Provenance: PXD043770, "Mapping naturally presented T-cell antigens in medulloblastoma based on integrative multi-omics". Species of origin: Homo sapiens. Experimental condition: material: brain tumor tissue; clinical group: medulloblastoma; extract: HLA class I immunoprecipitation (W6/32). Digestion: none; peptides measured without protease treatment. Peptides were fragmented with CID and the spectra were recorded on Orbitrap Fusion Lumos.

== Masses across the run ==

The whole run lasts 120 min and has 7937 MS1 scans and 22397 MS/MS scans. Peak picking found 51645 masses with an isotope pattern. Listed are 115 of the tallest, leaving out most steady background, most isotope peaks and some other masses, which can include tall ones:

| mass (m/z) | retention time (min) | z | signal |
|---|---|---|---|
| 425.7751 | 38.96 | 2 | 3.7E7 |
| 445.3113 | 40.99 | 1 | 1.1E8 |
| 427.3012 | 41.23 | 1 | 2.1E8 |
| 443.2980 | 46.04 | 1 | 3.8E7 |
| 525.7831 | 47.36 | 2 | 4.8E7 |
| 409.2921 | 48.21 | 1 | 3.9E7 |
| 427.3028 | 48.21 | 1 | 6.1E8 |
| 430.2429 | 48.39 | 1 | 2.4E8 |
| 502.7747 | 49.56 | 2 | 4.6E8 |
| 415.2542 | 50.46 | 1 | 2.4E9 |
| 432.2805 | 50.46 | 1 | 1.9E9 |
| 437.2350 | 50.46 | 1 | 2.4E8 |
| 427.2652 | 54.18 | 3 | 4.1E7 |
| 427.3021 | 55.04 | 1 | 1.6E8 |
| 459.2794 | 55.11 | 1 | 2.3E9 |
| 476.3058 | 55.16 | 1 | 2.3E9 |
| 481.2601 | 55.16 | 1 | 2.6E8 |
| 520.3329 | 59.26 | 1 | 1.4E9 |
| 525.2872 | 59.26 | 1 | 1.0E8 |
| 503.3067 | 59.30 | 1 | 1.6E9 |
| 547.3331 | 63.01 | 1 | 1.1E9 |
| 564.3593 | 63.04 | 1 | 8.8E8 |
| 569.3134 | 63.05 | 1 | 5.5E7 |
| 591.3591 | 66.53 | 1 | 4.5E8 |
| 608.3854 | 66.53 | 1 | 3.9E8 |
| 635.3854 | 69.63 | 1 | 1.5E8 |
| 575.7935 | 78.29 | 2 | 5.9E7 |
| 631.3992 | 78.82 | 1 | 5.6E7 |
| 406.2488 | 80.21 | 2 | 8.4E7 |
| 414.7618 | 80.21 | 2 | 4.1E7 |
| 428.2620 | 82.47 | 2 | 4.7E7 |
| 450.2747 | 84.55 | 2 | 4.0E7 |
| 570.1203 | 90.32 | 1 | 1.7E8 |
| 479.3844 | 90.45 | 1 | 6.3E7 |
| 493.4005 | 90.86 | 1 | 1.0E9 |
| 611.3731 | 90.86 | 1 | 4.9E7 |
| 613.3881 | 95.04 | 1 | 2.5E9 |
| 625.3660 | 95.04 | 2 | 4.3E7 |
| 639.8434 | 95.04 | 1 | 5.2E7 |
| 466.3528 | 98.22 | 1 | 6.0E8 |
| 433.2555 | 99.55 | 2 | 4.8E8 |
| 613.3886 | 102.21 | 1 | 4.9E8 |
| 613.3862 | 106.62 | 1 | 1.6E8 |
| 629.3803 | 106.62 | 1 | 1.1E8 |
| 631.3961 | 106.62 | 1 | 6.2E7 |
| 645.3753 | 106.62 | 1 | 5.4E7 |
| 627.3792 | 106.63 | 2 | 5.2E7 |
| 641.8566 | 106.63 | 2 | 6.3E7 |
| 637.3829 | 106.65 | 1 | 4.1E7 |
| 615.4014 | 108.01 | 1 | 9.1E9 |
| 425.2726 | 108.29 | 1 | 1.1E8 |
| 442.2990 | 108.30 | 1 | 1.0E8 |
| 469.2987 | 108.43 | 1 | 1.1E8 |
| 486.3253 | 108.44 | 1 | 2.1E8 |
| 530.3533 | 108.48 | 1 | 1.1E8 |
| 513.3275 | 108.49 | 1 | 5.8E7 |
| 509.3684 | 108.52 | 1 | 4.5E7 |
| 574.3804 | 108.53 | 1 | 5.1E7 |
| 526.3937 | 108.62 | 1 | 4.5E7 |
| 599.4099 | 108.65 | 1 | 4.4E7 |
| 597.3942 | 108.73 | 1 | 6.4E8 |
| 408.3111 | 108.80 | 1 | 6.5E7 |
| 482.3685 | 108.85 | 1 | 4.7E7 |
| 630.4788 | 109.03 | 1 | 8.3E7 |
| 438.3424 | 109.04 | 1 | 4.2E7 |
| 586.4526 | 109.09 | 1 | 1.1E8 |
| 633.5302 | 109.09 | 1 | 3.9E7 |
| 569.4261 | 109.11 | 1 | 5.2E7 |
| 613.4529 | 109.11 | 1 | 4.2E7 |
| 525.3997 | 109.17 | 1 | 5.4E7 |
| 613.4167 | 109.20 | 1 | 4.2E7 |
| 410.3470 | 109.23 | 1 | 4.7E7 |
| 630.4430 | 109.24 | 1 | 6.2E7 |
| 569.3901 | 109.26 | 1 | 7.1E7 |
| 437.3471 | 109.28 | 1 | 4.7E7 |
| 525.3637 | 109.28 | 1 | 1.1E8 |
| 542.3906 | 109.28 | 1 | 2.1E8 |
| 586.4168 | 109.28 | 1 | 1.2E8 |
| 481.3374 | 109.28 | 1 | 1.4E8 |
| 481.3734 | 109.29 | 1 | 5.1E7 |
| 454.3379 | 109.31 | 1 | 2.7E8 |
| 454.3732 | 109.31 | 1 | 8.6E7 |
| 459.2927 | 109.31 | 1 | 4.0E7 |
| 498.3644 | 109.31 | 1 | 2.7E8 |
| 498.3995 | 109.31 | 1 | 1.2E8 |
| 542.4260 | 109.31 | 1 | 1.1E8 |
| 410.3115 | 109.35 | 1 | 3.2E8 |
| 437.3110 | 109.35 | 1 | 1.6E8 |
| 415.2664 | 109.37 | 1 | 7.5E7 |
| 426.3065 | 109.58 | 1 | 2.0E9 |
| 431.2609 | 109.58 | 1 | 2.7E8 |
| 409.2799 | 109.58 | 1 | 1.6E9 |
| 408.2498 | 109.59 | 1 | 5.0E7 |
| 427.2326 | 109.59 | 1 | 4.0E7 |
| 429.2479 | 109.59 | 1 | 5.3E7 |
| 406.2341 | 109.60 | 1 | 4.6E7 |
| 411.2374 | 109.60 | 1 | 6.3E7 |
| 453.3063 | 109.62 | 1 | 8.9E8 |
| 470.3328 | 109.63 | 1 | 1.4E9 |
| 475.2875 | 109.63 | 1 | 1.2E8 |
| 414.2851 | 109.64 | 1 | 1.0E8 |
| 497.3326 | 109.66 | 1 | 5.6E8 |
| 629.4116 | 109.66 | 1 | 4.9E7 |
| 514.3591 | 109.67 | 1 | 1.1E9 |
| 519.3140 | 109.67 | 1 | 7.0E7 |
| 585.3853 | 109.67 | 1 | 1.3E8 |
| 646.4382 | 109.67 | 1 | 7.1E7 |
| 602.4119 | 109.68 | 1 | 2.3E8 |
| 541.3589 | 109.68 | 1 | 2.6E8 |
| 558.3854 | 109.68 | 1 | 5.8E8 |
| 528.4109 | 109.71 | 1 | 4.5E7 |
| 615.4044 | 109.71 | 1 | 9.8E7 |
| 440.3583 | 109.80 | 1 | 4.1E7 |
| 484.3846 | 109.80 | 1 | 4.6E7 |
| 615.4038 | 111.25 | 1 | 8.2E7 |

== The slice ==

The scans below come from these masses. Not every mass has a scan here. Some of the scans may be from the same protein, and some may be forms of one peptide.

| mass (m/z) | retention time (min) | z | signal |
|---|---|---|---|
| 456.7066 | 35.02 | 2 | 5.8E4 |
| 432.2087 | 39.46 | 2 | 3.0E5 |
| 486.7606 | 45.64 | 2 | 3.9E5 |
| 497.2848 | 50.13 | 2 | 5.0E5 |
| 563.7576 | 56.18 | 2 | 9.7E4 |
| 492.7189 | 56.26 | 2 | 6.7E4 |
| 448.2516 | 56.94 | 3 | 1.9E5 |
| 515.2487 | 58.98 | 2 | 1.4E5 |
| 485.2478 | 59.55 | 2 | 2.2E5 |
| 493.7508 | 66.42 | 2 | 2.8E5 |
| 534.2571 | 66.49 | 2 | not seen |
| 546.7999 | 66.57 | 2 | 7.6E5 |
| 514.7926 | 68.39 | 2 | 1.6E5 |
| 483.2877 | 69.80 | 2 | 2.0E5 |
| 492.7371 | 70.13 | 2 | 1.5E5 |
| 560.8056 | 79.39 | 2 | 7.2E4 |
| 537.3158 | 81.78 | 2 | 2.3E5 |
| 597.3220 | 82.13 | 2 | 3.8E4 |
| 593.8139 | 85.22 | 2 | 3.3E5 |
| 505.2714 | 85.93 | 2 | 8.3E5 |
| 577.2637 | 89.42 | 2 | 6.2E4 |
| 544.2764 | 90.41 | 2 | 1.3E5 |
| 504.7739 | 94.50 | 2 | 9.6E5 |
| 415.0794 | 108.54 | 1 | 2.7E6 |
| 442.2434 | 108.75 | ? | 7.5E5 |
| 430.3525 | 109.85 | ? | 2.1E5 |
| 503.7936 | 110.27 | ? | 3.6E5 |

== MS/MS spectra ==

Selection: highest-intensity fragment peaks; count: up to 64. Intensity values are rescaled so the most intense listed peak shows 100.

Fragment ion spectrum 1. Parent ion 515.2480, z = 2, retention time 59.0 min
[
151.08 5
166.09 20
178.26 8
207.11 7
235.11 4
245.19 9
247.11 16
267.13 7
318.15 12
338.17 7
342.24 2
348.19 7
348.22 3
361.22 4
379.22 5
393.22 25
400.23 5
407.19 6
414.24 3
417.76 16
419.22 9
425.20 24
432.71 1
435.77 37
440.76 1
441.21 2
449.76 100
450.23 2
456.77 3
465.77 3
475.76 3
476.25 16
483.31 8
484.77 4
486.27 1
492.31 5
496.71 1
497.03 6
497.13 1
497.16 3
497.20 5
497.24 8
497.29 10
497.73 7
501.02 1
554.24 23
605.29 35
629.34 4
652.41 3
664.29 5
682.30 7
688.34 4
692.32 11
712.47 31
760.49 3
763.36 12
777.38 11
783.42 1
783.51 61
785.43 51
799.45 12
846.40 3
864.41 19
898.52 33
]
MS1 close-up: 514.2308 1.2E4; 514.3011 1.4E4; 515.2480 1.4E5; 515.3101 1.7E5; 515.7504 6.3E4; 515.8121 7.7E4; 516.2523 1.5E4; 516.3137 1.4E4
What it could be: {"AYIQESATF": 0.99}
Protein: Mitofusin-2 (MFN2, O95140)
Identified fragments:
y1 166.09
a2 207.11
b2 235.11
y2 267.13
y3 338.17
b3 348.19
y4-H2O 407.19
y4 425.20
b4 476.25
y5 554.24
b5 605.29
y6-H2O 664.29
y6 682.30
b6 692.32
b7 763.36
y7-H2O 777.38
b8-H2O 846.40
b8 864.41
Probably mixed in: VM(+15.99)APRTLLL (2+, m/z 515.31): y2 245.19, b2 247.11, b3 318.15, y6 712.47, y7 783.51, b7 785.43, b8 898.52

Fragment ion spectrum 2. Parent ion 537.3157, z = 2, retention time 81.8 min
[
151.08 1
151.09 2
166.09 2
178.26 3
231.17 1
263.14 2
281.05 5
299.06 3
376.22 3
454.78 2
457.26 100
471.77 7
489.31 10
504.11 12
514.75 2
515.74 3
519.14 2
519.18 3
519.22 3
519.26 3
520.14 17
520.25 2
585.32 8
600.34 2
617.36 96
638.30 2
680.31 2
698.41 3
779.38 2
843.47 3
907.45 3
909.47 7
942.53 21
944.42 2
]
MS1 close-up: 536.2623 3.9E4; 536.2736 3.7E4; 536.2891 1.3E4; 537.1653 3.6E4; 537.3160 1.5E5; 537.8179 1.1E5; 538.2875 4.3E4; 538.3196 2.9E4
What it could be: {"VYILQPEVI": 0.99}
Protein: Ciliogenesis and planar polarity effector 1 (CPLANE1, Q9H799)
Identified fragments:
y2 231.17
b2 263.14
b3 376.22
y4 457.26
b4 489.31
y5 585.32
b5-NH3 600.34
b5 617.36
y6 698.41
b7 843.47
b8 942.53

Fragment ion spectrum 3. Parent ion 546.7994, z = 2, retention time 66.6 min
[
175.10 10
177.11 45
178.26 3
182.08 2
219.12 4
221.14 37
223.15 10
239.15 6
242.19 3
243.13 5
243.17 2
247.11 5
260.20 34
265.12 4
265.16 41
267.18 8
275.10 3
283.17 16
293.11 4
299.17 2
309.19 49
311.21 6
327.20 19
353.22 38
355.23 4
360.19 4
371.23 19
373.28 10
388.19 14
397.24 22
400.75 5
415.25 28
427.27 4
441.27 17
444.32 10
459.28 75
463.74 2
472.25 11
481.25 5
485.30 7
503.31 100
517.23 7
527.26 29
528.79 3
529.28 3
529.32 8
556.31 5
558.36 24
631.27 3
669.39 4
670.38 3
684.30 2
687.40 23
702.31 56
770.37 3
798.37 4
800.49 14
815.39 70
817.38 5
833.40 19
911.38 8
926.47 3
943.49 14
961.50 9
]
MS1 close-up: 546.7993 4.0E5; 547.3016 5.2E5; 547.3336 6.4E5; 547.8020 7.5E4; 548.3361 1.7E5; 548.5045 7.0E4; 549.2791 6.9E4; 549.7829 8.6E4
What it could be: {"EYLENALKL": 0.99}
Protein: Guanylate-binding protein 4 (GBP4, Q96PP9) (or a close relative)
Identified fragments:
y2-H2O 242.19
y2-NH3 243.17
y2 260.20
a2 265.12
b2-H2O 275.10
b2 293.11
int(NAL) 299.17
y3 373.28
b3-H2O 388.19
y7++ 400.75
int(NALK) 427.27
y4 444.32
b8-H2O++ 472.25
b8++ 481.25
b4-H2O 517.23
y5 558.36
b5-H2O 631.27
y6-H2O 669.39
y6-NH3 670.38
y6 687.40
b6-H2O 702.31
y7 800.49
b7-H2O 815.39
b7 833.40
b8-H2O 943.49
b8 961.50

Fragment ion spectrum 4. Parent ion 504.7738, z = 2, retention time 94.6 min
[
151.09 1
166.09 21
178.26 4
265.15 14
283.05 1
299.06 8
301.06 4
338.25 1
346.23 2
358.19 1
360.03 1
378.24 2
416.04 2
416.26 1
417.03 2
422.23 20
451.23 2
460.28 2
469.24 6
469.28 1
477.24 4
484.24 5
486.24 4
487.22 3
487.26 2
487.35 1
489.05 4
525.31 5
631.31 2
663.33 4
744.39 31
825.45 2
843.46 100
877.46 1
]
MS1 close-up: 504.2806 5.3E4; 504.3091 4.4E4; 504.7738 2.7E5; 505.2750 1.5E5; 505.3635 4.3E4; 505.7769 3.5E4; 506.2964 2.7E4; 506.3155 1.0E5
What it could be: {"TPADVFIVF": 0.99}
Protein: RNA-binding protein RO60 (RO60, P10155)
Identified fragments:
y1 166.09
y2 265.15
y3 378.24
b5 484.24
y4 525.31
b6 631.31
b7 744.39
b8-H2O 825.45
b8 843.46

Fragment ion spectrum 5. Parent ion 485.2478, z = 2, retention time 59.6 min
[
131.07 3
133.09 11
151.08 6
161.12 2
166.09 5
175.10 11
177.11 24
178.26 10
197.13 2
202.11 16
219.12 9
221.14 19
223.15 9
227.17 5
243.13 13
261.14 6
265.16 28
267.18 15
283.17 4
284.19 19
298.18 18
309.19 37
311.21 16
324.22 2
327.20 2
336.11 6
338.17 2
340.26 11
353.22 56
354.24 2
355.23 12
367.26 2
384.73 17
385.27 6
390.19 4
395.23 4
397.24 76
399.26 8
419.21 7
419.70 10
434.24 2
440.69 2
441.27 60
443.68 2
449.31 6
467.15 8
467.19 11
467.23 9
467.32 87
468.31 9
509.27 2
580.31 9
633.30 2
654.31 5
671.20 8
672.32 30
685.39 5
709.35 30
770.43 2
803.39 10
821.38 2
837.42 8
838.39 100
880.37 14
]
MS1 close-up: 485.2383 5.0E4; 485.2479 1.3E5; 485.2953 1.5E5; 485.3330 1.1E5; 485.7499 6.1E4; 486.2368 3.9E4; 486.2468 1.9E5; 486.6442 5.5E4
What it could be: {"SPIPNAEEL": 0.99}
Protein: Disheveled-associated activator of morphogenesis 2 (DAAM2, Q86T65)
Identified fragments:
y2-H2O 243.13
y2 261.14
b3 298.18
y3 390.19
b4 395.23
b5 509.27
b6 580.31
y6-H2O 654.31
y6 672.32
b7 709.35
b8 838.39

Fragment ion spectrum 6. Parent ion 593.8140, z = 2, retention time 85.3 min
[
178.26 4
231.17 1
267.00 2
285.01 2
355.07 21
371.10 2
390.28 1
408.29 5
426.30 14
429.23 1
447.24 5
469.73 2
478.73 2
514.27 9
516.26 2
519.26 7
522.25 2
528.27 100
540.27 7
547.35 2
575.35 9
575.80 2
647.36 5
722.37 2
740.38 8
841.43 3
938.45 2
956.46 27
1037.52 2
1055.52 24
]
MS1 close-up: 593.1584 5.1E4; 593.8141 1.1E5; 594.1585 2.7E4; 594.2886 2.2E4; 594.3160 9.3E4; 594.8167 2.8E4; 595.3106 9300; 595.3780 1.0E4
What it could be: {"EPLAESITDVL": 0.98}
Protein: Induced myeloid leukemia cell differentiation protein Mcl-1 (MCL1, Q07820)
Identified fragments:
y2 231.17
y4-H2O 429.23
y4 447.24
b5-H2O 522.25
b5 540.27
y6 647.36
b7-H2O 722.37
b7 740.38
b8 841.43
b9-H2O 938.45
b9 956.46
b10-H2O 1037.52
b10 1055.52

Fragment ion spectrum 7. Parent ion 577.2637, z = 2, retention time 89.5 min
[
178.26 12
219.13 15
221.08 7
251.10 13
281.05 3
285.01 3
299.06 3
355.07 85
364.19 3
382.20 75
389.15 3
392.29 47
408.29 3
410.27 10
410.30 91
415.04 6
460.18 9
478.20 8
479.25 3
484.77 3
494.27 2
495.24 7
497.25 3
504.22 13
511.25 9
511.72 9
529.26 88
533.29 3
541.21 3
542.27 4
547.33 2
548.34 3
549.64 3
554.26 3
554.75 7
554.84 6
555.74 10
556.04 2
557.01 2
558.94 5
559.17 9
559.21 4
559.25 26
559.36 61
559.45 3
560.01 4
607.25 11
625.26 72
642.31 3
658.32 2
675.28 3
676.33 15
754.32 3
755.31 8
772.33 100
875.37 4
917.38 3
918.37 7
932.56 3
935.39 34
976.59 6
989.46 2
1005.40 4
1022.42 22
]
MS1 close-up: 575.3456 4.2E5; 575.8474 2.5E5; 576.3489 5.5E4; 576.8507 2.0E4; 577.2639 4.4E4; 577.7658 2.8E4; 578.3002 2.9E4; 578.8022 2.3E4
What it could be: {"EYNAFFYSL": 0.99}
Protein: General transcription and DNA repair factor IIH helicase/translocase subunit XPB (ERCC3, P19447)
Identified fragments:
y2 219.13
int(YS) 251.10
y3-H2O 364.19
y3 382.20
b3-H2O 389.15
b4-H2O 460.18
b4 478.20
y4-H2O 511.25
y4 529.26
b5-H2O 607.25
b5 625.26
y5-H2O 658.32
y5 676.33
b6-H2O 754.32
b6-NH3 755.31
b6 772.33
b7-H2O 917.38
b7-NH3 918.37
b7 935.39
b8-NH3 1005.40
b8 1022.42

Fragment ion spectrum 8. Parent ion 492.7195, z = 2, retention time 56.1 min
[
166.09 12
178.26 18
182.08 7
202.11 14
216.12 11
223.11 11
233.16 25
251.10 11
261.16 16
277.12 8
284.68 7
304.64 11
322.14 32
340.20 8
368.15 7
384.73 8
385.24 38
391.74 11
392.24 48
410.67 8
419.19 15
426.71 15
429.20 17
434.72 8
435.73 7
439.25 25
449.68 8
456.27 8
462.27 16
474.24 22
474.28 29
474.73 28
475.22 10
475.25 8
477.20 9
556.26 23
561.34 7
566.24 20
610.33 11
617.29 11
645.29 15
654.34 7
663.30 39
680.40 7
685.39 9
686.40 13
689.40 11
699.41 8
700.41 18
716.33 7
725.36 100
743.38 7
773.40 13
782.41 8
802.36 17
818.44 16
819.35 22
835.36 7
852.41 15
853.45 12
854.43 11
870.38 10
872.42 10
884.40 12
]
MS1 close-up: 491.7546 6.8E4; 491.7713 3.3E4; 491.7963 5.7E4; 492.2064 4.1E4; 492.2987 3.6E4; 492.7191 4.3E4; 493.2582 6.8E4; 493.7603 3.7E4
What it could be: {"SYAPPTDSF": 0.99}
Protein: Serine/threonine-protein kinase Sgk1 (SGK1, O00141)
Identified fragments:
y1 166.09
a2 223.11
b2 251.10
b3 322.14
y3 368.15
b4 419.19
y5 566.24
b6 617.29
y6-H2O 645.29
y6 663.30
y7-H2O 716.33
b8 819.35
Probably mixed in: IFDGNVAHI (2+, m/z 493.26): b2 261.16, y3 340.20, y6 610.33, y7 725.36, y8 872.42

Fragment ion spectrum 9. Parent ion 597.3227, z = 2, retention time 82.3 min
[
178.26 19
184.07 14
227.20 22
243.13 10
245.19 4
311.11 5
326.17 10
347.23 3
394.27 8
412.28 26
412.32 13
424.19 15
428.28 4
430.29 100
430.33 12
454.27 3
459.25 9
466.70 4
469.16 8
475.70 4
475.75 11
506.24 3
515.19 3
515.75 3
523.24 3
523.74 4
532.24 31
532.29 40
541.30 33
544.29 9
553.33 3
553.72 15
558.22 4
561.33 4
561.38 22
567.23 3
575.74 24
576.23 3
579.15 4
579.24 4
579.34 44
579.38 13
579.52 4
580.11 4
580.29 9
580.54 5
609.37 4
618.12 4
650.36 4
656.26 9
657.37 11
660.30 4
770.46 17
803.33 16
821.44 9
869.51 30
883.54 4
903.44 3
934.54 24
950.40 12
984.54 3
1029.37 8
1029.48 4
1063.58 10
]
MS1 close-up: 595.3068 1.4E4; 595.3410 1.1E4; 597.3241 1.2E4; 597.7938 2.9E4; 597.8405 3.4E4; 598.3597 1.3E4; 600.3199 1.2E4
What it could be: {"M(+15.99)YLLILQHF": 0.90}
Protein: Nucleotide-binding oligomerization domain-containing protein 2 (NOD2, Q9HC29)
Identified fragments:
b2 311.11
b3 424.19
y4 544.29
b5 650.36
y5 657.37
y6 770.46
y7 883.54

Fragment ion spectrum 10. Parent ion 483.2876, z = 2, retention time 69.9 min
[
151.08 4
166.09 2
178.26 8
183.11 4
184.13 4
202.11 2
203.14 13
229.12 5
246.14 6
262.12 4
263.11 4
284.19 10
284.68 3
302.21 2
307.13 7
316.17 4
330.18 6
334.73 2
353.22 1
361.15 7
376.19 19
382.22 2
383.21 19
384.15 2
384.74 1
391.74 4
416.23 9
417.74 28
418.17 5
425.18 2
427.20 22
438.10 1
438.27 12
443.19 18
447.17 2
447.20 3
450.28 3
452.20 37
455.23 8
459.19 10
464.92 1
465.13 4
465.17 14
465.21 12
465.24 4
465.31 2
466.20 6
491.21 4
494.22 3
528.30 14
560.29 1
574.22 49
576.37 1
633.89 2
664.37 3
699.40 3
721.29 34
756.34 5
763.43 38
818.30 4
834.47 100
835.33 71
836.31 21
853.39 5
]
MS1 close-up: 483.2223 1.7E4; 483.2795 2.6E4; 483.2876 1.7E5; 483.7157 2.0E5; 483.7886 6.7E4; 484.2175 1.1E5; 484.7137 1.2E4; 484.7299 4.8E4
What it could be: {"LPVQPEVAL": 0.99}
Protein: Serine/arginine repetitive matrix protein 2 (SRRM2, Q9UQ35)
Identified fragments:
y2 203.14
y3 302.21
b4 438.27
y5 528.30
b6 664.37
b7 763.43
b8 834.47

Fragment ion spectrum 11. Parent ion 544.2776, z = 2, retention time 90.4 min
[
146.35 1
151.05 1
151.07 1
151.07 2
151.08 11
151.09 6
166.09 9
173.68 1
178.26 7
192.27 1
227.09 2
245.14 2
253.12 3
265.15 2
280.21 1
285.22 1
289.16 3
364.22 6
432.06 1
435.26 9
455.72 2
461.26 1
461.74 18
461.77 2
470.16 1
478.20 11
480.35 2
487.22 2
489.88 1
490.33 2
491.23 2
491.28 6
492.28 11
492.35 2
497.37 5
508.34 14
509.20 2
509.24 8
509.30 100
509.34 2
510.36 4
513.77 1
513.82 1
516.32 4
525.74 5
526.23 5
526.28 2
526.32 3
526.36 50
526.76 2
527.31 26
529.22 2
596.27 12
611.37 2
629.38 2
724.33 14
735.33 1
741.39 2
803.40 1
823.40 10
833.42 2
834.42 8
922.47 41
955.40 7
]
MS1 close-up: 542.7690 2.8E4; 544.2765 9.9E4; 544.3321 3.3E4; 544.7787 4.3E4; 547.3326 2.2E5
What it could be: {"FFDSVQVVF": 0.98}
Protein: Signal peptide peptidase-like 3 (SPPL3, Q8TCT6)
Identified fragments:
y1 166.09
y2 265.15
y3 364.22
y4 492.28
b5 596.27
b6 724.33
b7 823.40
b8 922.47

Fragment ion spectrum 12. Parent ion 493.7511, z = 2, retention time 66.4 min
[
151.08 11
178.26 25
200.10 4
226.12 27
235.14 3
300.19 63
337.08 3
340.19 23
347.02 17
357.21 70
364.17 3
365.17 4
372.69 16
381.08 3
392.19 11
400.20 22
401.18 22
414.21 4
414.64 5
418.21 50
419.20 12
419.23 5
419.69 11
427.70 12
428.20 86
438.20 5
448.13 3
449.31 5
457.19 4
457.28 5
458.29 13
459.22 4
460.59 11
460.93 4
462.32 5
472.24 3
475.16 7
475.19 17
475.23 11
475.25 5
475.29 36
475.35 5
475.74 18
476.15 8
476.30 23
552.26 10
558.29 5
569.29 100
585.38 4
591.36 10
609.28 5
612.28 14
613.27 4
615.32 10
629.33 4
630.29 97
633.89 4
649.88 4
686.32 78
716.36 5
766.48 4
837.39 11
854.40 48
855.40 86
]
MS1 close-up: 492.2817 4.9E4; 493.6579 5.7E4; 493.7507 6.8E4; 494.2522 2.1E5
What it could be: {"QAAFPDPQL": 0.99}
Protein: Cilia- and flagella-associated protein 161 (CFAP161, Q6P656)
Identified fragments:
b2 200.10
int(PQ) 226.12
y3-NH3 340.19
y3 357.21
b4-H2O 400.20
b4-NH3 401.18
b4 418.21
int(PDPQ) 438.20
y4 472.24
y5-NH3 552.26
y5 569.29
b6-H2O 612.28
b6 630.29
y6 716.36
b8-H2O 837.39
b8 855.40

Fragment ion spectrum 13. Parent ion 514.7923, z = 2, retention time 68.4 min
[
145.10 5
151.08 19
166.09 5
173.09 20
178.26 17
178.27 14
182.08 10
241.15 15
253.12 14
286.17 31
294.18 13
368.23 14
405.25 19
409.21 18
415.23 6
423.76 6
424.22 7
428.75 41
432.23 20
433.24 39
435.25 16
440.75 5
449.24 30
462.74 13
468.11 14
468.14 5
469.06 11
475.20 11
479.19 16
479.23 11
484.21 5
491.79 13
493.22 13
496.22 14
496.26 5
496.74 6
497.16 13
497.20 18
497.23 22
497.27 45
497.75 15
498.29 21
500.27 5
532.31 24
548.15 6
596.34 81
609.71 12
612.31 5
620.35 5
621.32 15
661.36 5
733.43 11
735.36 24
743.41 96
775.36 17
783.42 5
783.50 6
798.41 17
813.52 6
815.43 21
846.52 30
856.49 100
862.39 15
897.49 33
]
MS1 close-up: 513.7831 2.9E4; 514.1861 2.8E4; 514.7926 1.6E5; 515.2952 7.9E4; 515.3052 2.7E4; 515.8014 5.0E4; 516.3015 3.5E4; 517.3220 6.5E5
What it could be: {"TALFVEHVL": 0.99}
Protein: E3 ubiquitin-protein ligase RNF213 (RNF213, Q63HN8)
Identified fragments:
a2 145.10
b2 173.09
b3 286.17
y3 368.23
a4 405.25
b4-H2O 415.23
y7++ 428.75
b4 433.24
b8++ 449.24
y4 497.27
b5 532.31
y5 596.34
b6 661.36
y6 743.41
b7 798.41
y7 856.49
b8 897.49

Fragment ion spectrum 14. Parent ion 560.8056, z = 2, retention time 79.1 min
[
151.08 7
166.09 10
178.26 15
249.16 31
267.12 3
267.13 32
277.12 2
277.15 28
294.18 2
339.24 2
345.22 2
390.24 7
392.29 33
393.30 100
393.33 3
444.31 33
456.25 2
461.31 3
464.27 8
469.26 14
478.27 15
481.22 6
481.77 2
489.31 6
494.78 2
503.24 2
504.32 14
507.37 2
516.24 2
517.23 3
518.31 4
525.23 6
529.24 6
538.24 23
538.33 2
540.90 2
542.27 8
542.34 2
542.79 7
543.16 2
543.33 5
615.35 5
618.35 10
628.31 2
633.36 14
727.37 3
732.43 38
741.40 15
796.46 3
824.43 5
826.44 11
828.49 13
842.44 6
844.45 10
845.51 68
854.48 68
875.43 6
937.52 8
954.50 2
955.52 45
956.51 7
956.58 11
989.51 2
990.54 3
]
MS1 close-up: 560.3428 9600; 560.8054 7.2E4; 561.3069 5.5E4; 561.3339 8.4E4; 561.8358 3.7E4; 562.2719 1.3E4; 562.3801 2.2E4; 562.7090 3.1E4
What it could be: {"IYVHDLLTF": 0.99}
Protein: Vam6/Vps39-like protein (VPS39, Q96JC1)
Identified fragments:
y1 166.09
a2 249.16
y2 267.13
b2 277.15
b8-H2O++ 469.26
b8++ 478.27
b5 628.31
y6-H2O 727.37
b6 741.40
y7-H2O 826.44
y7 844.45
b7 854.48
b8-H2O 937.52
b8 955.52
y8-H2O 989.51
Probably mixed in: LYIVEPLKF (2+, m/z 561.33): y2 294.18, b3 390.24, b4 489.31, y4 504.32, b5 618.35, y5 633.36, y6 732.43, b7 828.49, y7 845.51, b8 956.58

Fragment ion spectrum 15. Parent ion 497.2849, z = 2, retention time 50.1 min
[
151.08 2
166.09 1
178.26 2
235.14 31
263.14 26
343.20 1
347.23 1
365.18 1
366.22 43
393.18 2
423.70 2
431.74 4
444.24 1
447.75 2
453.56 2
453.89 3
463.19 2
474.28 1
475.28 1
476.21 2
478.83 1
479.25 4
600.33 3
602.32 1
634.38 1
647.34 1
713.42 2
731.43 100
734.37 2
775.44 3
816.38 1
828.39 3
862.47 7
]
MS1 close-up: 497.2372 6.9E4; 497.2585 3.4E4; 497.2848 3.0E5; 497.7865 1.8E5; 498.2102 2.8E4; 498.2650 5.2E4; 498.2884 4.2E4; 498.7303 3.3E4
What it could be: {"VYPSSLSKI": 0.99}
Protein: Cullin-associated NEDD8-dissociated protein 1 (CAND1, Q86VP6)
Identified fragments:
a2 235.14
b2 263.14
y3 347.23
y7++ 366.22
b8++ 431.74
y8++ 447.75
int(PSSLSK) 600.33
y6 634.38
b6 647.34
y7-H2O 713.42
y7 731.43
b7 734.37
b8 862.47

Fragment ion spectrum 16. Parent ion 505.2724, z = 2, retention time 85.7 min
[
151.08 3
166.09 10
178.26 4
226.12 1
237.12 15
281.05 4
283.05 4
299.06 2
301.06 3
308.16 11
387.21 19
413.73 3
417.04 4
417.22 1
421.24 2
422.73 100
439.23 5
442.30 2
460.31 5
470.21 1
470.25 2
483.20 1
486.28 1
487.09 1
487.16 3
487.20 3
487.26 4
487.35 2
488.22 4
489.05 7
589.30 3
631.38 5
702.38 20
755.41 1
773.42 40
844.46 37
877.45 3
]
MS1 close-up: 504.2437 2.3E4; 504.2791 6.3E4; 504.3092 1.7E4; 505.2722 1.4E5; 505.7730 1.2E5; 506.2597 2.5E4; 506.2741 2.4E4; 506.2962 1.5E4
What it could be: {"QYSPLLAAF": 0.99}
Protein: eIF5-mimic protein 2 (BZW1, Q7L1Q6)
Identified fragments:
y1 166.09
y2 237.12
y3 308.16
y4 421.24
b5 589.30
y6 631.38
b6 702.38
b7-H2O 755.41
b7 773.42
b8 844.46

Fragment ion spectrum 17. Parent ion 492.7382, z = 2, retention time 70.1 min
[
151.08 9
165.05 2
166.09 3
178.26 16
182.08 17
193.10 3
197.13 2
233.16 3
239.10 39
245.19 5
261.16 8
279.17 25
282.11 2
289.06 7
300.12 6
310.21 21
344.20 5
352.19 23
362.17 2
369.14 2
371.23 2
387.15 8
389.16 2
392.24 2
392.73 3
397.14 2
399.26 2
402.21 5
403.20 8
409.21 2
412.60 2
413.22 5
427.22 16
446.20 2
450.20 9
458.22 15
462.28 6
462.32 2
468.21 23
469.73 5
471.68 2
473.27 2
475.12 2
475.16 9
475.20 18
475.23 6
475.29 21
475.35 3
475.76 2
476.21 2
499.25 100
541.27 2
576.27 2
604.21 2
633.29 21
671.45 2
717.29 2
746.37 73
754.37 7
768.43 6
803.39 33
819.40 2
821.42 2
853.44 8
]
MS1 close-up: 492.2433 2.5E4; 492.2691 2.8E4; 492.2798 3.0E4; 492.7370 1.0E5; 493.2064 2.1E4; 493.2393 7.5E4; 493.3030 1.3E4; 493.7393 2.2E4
What it could be: {"SPSDVFIGY": 0.95}
Protein: E3 ubiquitin-protein ligase RNF213 (RNF213, Q63HN8)
Identified fragments:
y1 182.08
int(FI-CO) 233.16
y2 239.10
int(FI) 261.16
int(PSD-H2O) 282.11
int(PSD) 300.12
y3 352.19
int(DVF) 362.17
b4-H2O 369.14
b4 387.15
b5-H2O 468.21
y4 499.25
b6 633.29
b7 746.37
b8 803.39

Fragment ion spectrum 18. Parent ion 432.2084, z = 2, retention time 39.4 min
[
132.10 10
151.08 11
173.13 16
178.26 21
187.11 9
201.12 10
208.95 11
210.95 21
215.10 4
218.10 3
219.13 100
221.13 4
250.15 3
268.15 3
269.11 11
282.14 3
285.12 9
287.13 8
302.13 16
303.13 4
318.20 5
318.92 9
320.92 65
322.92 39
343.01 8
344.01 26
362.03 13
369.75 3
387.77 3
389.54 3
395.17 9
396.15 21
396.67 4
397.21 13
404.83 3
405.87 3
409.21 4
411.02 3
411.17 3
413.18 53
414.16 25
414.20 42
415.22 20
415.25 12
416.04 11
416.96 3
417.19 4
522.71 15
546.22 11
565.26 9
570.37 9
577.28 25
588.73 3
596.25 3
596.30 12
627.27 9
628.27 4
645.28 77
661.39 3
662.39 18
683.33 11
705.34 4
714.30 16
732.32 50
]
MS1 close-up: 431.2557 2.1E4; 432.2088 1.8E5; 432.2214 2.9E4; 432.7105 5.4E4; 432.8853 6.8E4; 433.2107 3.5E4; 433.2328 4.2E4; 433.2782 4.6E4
What it could be: {"SAQGSDVSL": 0.99}
Protein: HLA class I histocompatibility antigen, A alpha chain (HLA-A, P04439) (or a close relative)
Identified fragments:
y1 132.10
int(VS) 187.11
y2-H2O 201.12
int(DV) 215.10
y2 219.13
b3 287.13
int(SDV) 302.13
y3 318.20
b5-H2O 413.18
b5-NH3 414.16
y4-H2O 415.22
b6 546.22
y6 577.28
b7-H2O 627.27
b7 645.28
y7 705.34
b8-H2O 714.30
b8 732.32

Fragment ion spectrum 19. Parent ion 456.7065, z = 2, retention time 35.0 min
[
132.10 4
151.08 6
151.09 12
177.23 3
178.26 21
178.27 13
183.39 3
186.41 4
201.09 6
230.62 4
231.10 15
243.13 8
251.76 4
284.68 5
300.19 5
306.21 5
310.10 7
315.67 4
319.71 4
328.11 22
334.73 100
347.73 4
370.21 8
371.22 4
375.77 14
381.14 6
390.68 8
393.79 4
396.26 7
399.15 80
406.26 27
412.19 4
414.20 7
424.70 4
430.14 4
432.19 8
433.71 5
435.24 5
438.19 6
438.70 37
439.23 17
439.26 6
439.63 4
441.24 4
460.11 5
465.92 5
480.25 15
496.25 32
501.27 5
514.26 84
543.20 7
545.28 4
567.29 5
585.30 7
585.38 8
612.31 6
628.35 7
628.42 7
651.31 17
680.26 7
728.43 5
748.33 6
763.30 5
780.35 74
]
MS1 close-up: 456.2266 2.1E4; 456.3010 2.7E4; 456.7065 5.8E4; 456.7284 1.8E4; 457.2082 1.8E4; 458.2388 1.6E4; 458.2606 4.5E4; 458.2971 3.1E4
What it could be: {"(-17.03)-QSEAGSHTI": 0.50, "(-17.03)-QSEAGSHTL": 0.50}
Protein: HLA class I histocompatibility antigen, A alpha chain (HLA-A, P04439) (or a close relative)
Identified fragments for the first candidate:
y1 132.10
b3-H2O 310.10
b3 328.11
y3 370.21
b4-H2O 381.14
b4 399.15
y4-H2O 439.23
y5-H2O 496.25
y5 514.26
b6 543.20
y6-H2O 567.29
y6 585.30
b7 680.26
b8-H2O 763.30

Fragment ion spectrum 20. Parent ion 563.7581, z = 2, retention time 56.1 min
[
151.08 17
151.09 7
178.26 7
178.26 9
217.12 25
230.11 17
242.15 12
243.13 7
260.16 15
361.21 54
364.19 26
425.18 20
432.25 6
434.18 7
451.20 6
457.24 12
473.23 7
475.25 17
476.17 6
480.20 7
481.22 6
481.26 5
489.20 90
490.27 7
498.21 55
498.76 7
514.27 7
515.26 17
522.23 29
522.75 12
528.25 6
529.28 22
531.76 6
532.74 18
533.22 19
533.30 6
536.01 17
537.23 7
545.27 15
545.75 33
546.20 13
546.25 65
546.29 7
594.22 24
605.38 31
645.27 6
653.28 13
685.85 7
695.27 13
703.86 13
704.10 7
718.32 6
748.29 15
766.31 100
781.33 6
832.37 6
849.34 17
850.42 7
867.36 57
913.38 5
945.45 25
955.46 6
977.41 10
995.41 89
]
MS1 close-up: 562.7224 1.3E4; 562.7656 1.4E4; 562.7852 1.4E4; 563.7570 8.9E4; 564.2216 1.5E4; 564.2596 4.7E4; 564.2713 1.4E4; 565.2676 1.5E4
What it could be: {"FPDSM(+15.99)TATQL": 0.95}
Protein: RNA-binding protein 39 (RBM39, Q14498)
Identified fragments:
y2-H2O 242.15
y2-NH3 243.13
y2 260.16
y3 361.21
y4 432.25
precursor-CH4SO++ 531.76
y5 533.30
b5 594.22
b6 695.27
b7-H2O 748.29
b7 766.31
b8-H2O 849.34
b8 867.36
b9 995.41

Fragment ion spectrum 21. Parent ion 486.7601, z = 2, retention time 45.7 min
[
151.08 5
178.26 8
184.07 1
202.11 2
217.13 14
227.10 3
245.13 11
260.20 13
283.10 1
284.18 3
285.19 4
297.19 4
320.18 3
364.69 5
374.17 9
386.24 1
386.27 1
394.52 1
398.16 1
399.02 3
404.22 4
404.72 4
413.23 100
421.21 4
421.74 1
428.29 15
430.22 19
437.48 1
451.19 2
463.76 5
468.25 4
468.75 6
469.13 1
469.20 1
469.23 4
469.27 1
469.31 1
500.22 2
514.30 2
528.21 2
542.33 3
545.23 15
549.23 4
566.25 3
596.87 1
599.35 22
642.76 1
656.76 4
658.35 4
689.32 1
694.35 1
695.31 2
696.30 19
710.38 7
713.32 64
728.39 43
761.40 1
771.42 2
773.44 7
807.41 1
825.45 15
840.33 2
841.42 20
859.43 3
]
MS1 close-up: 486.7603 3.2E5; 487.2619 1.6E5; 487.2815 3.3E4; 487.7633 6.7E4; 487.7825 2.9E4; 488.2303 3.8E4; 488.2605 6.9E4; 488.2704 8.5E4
What it could be: {"FPEGNPAKI": 0.99}
Protein: Unconventional myosin-Ib (MYO1B, O43795)
Identified fragments:
a2 217.13
int(PE) 227.10
b2 245.13
y2 260.20
int(PAK) 297.19
b3 374.17
int(PEGN) 398.16
y8-H2O++ 404.22
y8++ 413.23
b8++ 421.21
y4 428.29
b5-NH3 528.21
y5 542.33
b5 545.23
int(PEGNPA) 566.25
y6 599.35
b7-H2O 695.31
b7-NH3 696.30
y7-H2O 710.38
b7 713.32
y7 728.39
y8 825.45
b8 841.42

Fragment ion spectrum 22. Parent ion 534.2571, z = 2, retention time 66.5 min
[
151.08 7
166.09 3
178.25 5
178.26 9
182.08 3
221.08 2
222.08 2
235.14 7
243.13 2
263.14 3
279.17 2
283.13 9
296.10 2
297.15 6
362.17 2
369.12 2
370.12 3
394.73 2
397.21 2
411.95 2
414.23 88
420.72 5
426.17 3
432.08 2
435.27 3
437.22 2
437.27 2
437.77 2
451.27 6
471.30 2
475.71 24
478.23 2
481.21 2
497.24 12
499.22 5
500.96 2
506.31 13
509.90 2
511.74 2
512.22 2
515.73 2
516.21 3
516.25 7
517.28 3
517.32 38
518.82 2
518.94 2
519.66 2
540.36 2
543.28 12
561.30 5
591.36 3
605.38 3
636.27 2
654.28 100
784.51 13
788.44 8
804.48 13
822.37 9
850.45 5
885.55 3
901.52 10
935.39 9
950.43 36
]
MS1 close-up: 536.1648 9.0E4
What it could be: {"YFDVEPAQV": 0.99}
Protein: Protein YIPF3 (YIPF3, Q9GZM5)
Identified fragments:
int(PAQ) 297.15
int(FDV) 362.17
y4-NH3 397.21
y4 414.23
b3 426.17
y5 543.28
b5-H2O 636.27
b5 654.28
b7 822.37
b8 950.43
Probably mixed in: VYAQVARLF (2+, m/z 533.81): y1 166.09, b2 263.14, y2 279.17, y3 435.27, y4 506.31, b5 561.30, y5 605.38, b7 788.44, y7 804.48, b8 901.52

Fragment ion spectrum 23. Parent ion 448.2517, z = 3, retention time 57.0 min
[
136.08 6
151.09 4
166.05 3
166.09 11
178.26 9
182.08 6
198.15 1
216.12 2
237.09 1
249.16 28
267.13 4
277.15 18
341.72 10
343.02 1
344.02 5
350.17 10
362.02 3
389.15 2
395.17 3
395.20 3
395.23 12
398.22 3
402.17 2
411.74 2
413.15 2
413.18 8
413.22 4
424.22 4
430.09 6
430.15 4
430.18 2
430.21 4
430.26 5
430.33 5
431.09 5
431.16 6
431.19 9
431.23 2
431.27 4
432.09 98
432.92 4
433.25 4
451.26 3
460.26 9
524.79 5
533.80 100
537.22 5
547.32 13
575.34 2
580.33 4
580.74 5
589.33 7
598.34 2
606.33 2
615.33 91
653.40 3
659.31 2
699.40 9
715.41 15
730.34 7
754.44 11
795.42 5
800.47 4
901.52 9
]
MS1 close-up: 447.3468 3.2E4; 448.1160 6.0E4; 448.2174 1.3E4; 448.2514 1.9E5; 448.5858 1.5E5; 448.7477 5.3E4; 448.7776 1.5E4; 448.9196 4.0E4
What it could be: {"IYFPKKEAVTF": 0.99}
Protein: Phospholipase A-2-activating protein (PLAA, Q9Y263)
Identified fragments:
Imm-Y 136.08
y1 166.09
a2 249.16
y2 267.13
b2 277.15
y7++ 411.74
b3 424.22
y8-H2O++ 451.26
y8++ 460.26
y9-H2O++ 524.79
y9++ 533.80
b10-H2O++ 580.33
b10++ 589.33
y10-H2O++ 606.33
y10++ 615.33
int(PKKEAV) 653.40
y8-H2O 901.52

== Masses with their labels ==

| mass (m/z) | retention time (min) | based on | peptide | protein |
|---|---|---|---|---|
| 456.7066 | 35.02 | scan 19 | (-17.03)-QSEAGSHTI (I or L uncertain) | HLA-A (or a close relative) |
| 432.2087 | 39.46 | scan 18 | SAQGSDVSL | HLA-A (or a close relative) |
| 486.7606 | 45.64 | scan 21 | FPEGNPAKI | MYO1B |
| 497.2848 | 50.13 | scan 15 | VYPSSLSKI | CAND1 |
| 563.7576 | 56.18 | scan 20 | FPDSM(+15.99)TATQL | RBM39 |
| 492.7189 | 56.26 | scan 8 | SYAPPTDSF | SGK1 |
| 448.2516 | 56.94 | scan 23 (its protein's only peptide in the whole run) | IYFPKKEAVTF | PLAA (rests on one peptide) |
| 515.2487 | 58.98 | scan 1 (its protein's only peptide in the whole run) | AYIQESATF | MFN2 (rests on one peptide) |
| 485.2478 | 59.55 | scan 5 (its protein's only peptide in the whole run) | SPIPNAEEL | DAAM2 (rests on one peptide) |
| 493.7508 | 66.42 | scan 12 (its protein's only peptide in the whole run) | QAAFPDPQL | CFAP161 (rests on one peptide) |
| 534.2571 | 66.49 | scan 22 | YFDVEPAQV | YIPF3 |
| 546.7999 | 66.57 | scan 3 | EYLENALKL | GBP4 (or a close relative) |
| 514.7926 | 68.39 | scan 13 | TALFVEHVL | RNF213 |
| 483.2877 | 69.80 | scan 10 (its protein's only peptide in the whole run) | LPVQPEVAL | SRRM2 (rests on one peptide) |
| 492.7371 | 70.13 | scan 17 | SPSDVFIGY | RNF213 |
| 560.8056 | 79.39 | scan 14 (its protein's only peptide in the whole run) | IYVHDLLTF | VPS39 (rests on one peptide) |
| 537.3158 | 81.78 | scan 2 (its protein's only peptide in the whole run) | VYILQPEVI | CPLANE1 (rests on one peptide) |
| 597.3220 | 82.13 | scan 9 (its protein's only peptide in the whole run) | M(+15.99)YLLILQHF | NOD2 (rests on one peptide) |
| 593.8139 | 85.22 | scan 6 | EPLAESITDVL | MCL1 |
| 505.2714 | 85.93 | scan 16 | QYSPLLAAF | BZW1 |
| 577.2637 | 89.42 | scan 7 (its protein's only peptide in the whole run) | EYNAFFYSL | ERCC3 (rests on one peptide) |
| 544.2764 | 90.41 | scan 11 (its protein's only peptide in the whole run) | FFDSVQVVF | SPPL3 (rests on one peptide) |
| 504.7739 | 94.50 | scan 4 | TPADVFIVF | RO60 |
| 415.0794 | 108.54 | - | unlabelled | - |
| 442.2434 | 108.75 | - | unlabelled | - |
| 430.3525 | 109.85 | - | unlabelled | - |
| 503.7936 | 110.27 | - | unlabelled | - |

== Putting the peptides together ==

- Scans 13 and 17: 2 peptides of E3 ubiquitin-protein ligase RNF213 (RNF213, Q63HN8). These scans cover residues 3213-3221 and 3926-3934 of its 5207 residues.
- Scans 18 and 19: 2 peptides of HLA class I histocompatibility antigen, A alpha chain (HLA-A, P04439). These scans cover residues 111-119 and 352-360 of its 365 residues. Each could also come from a close relative.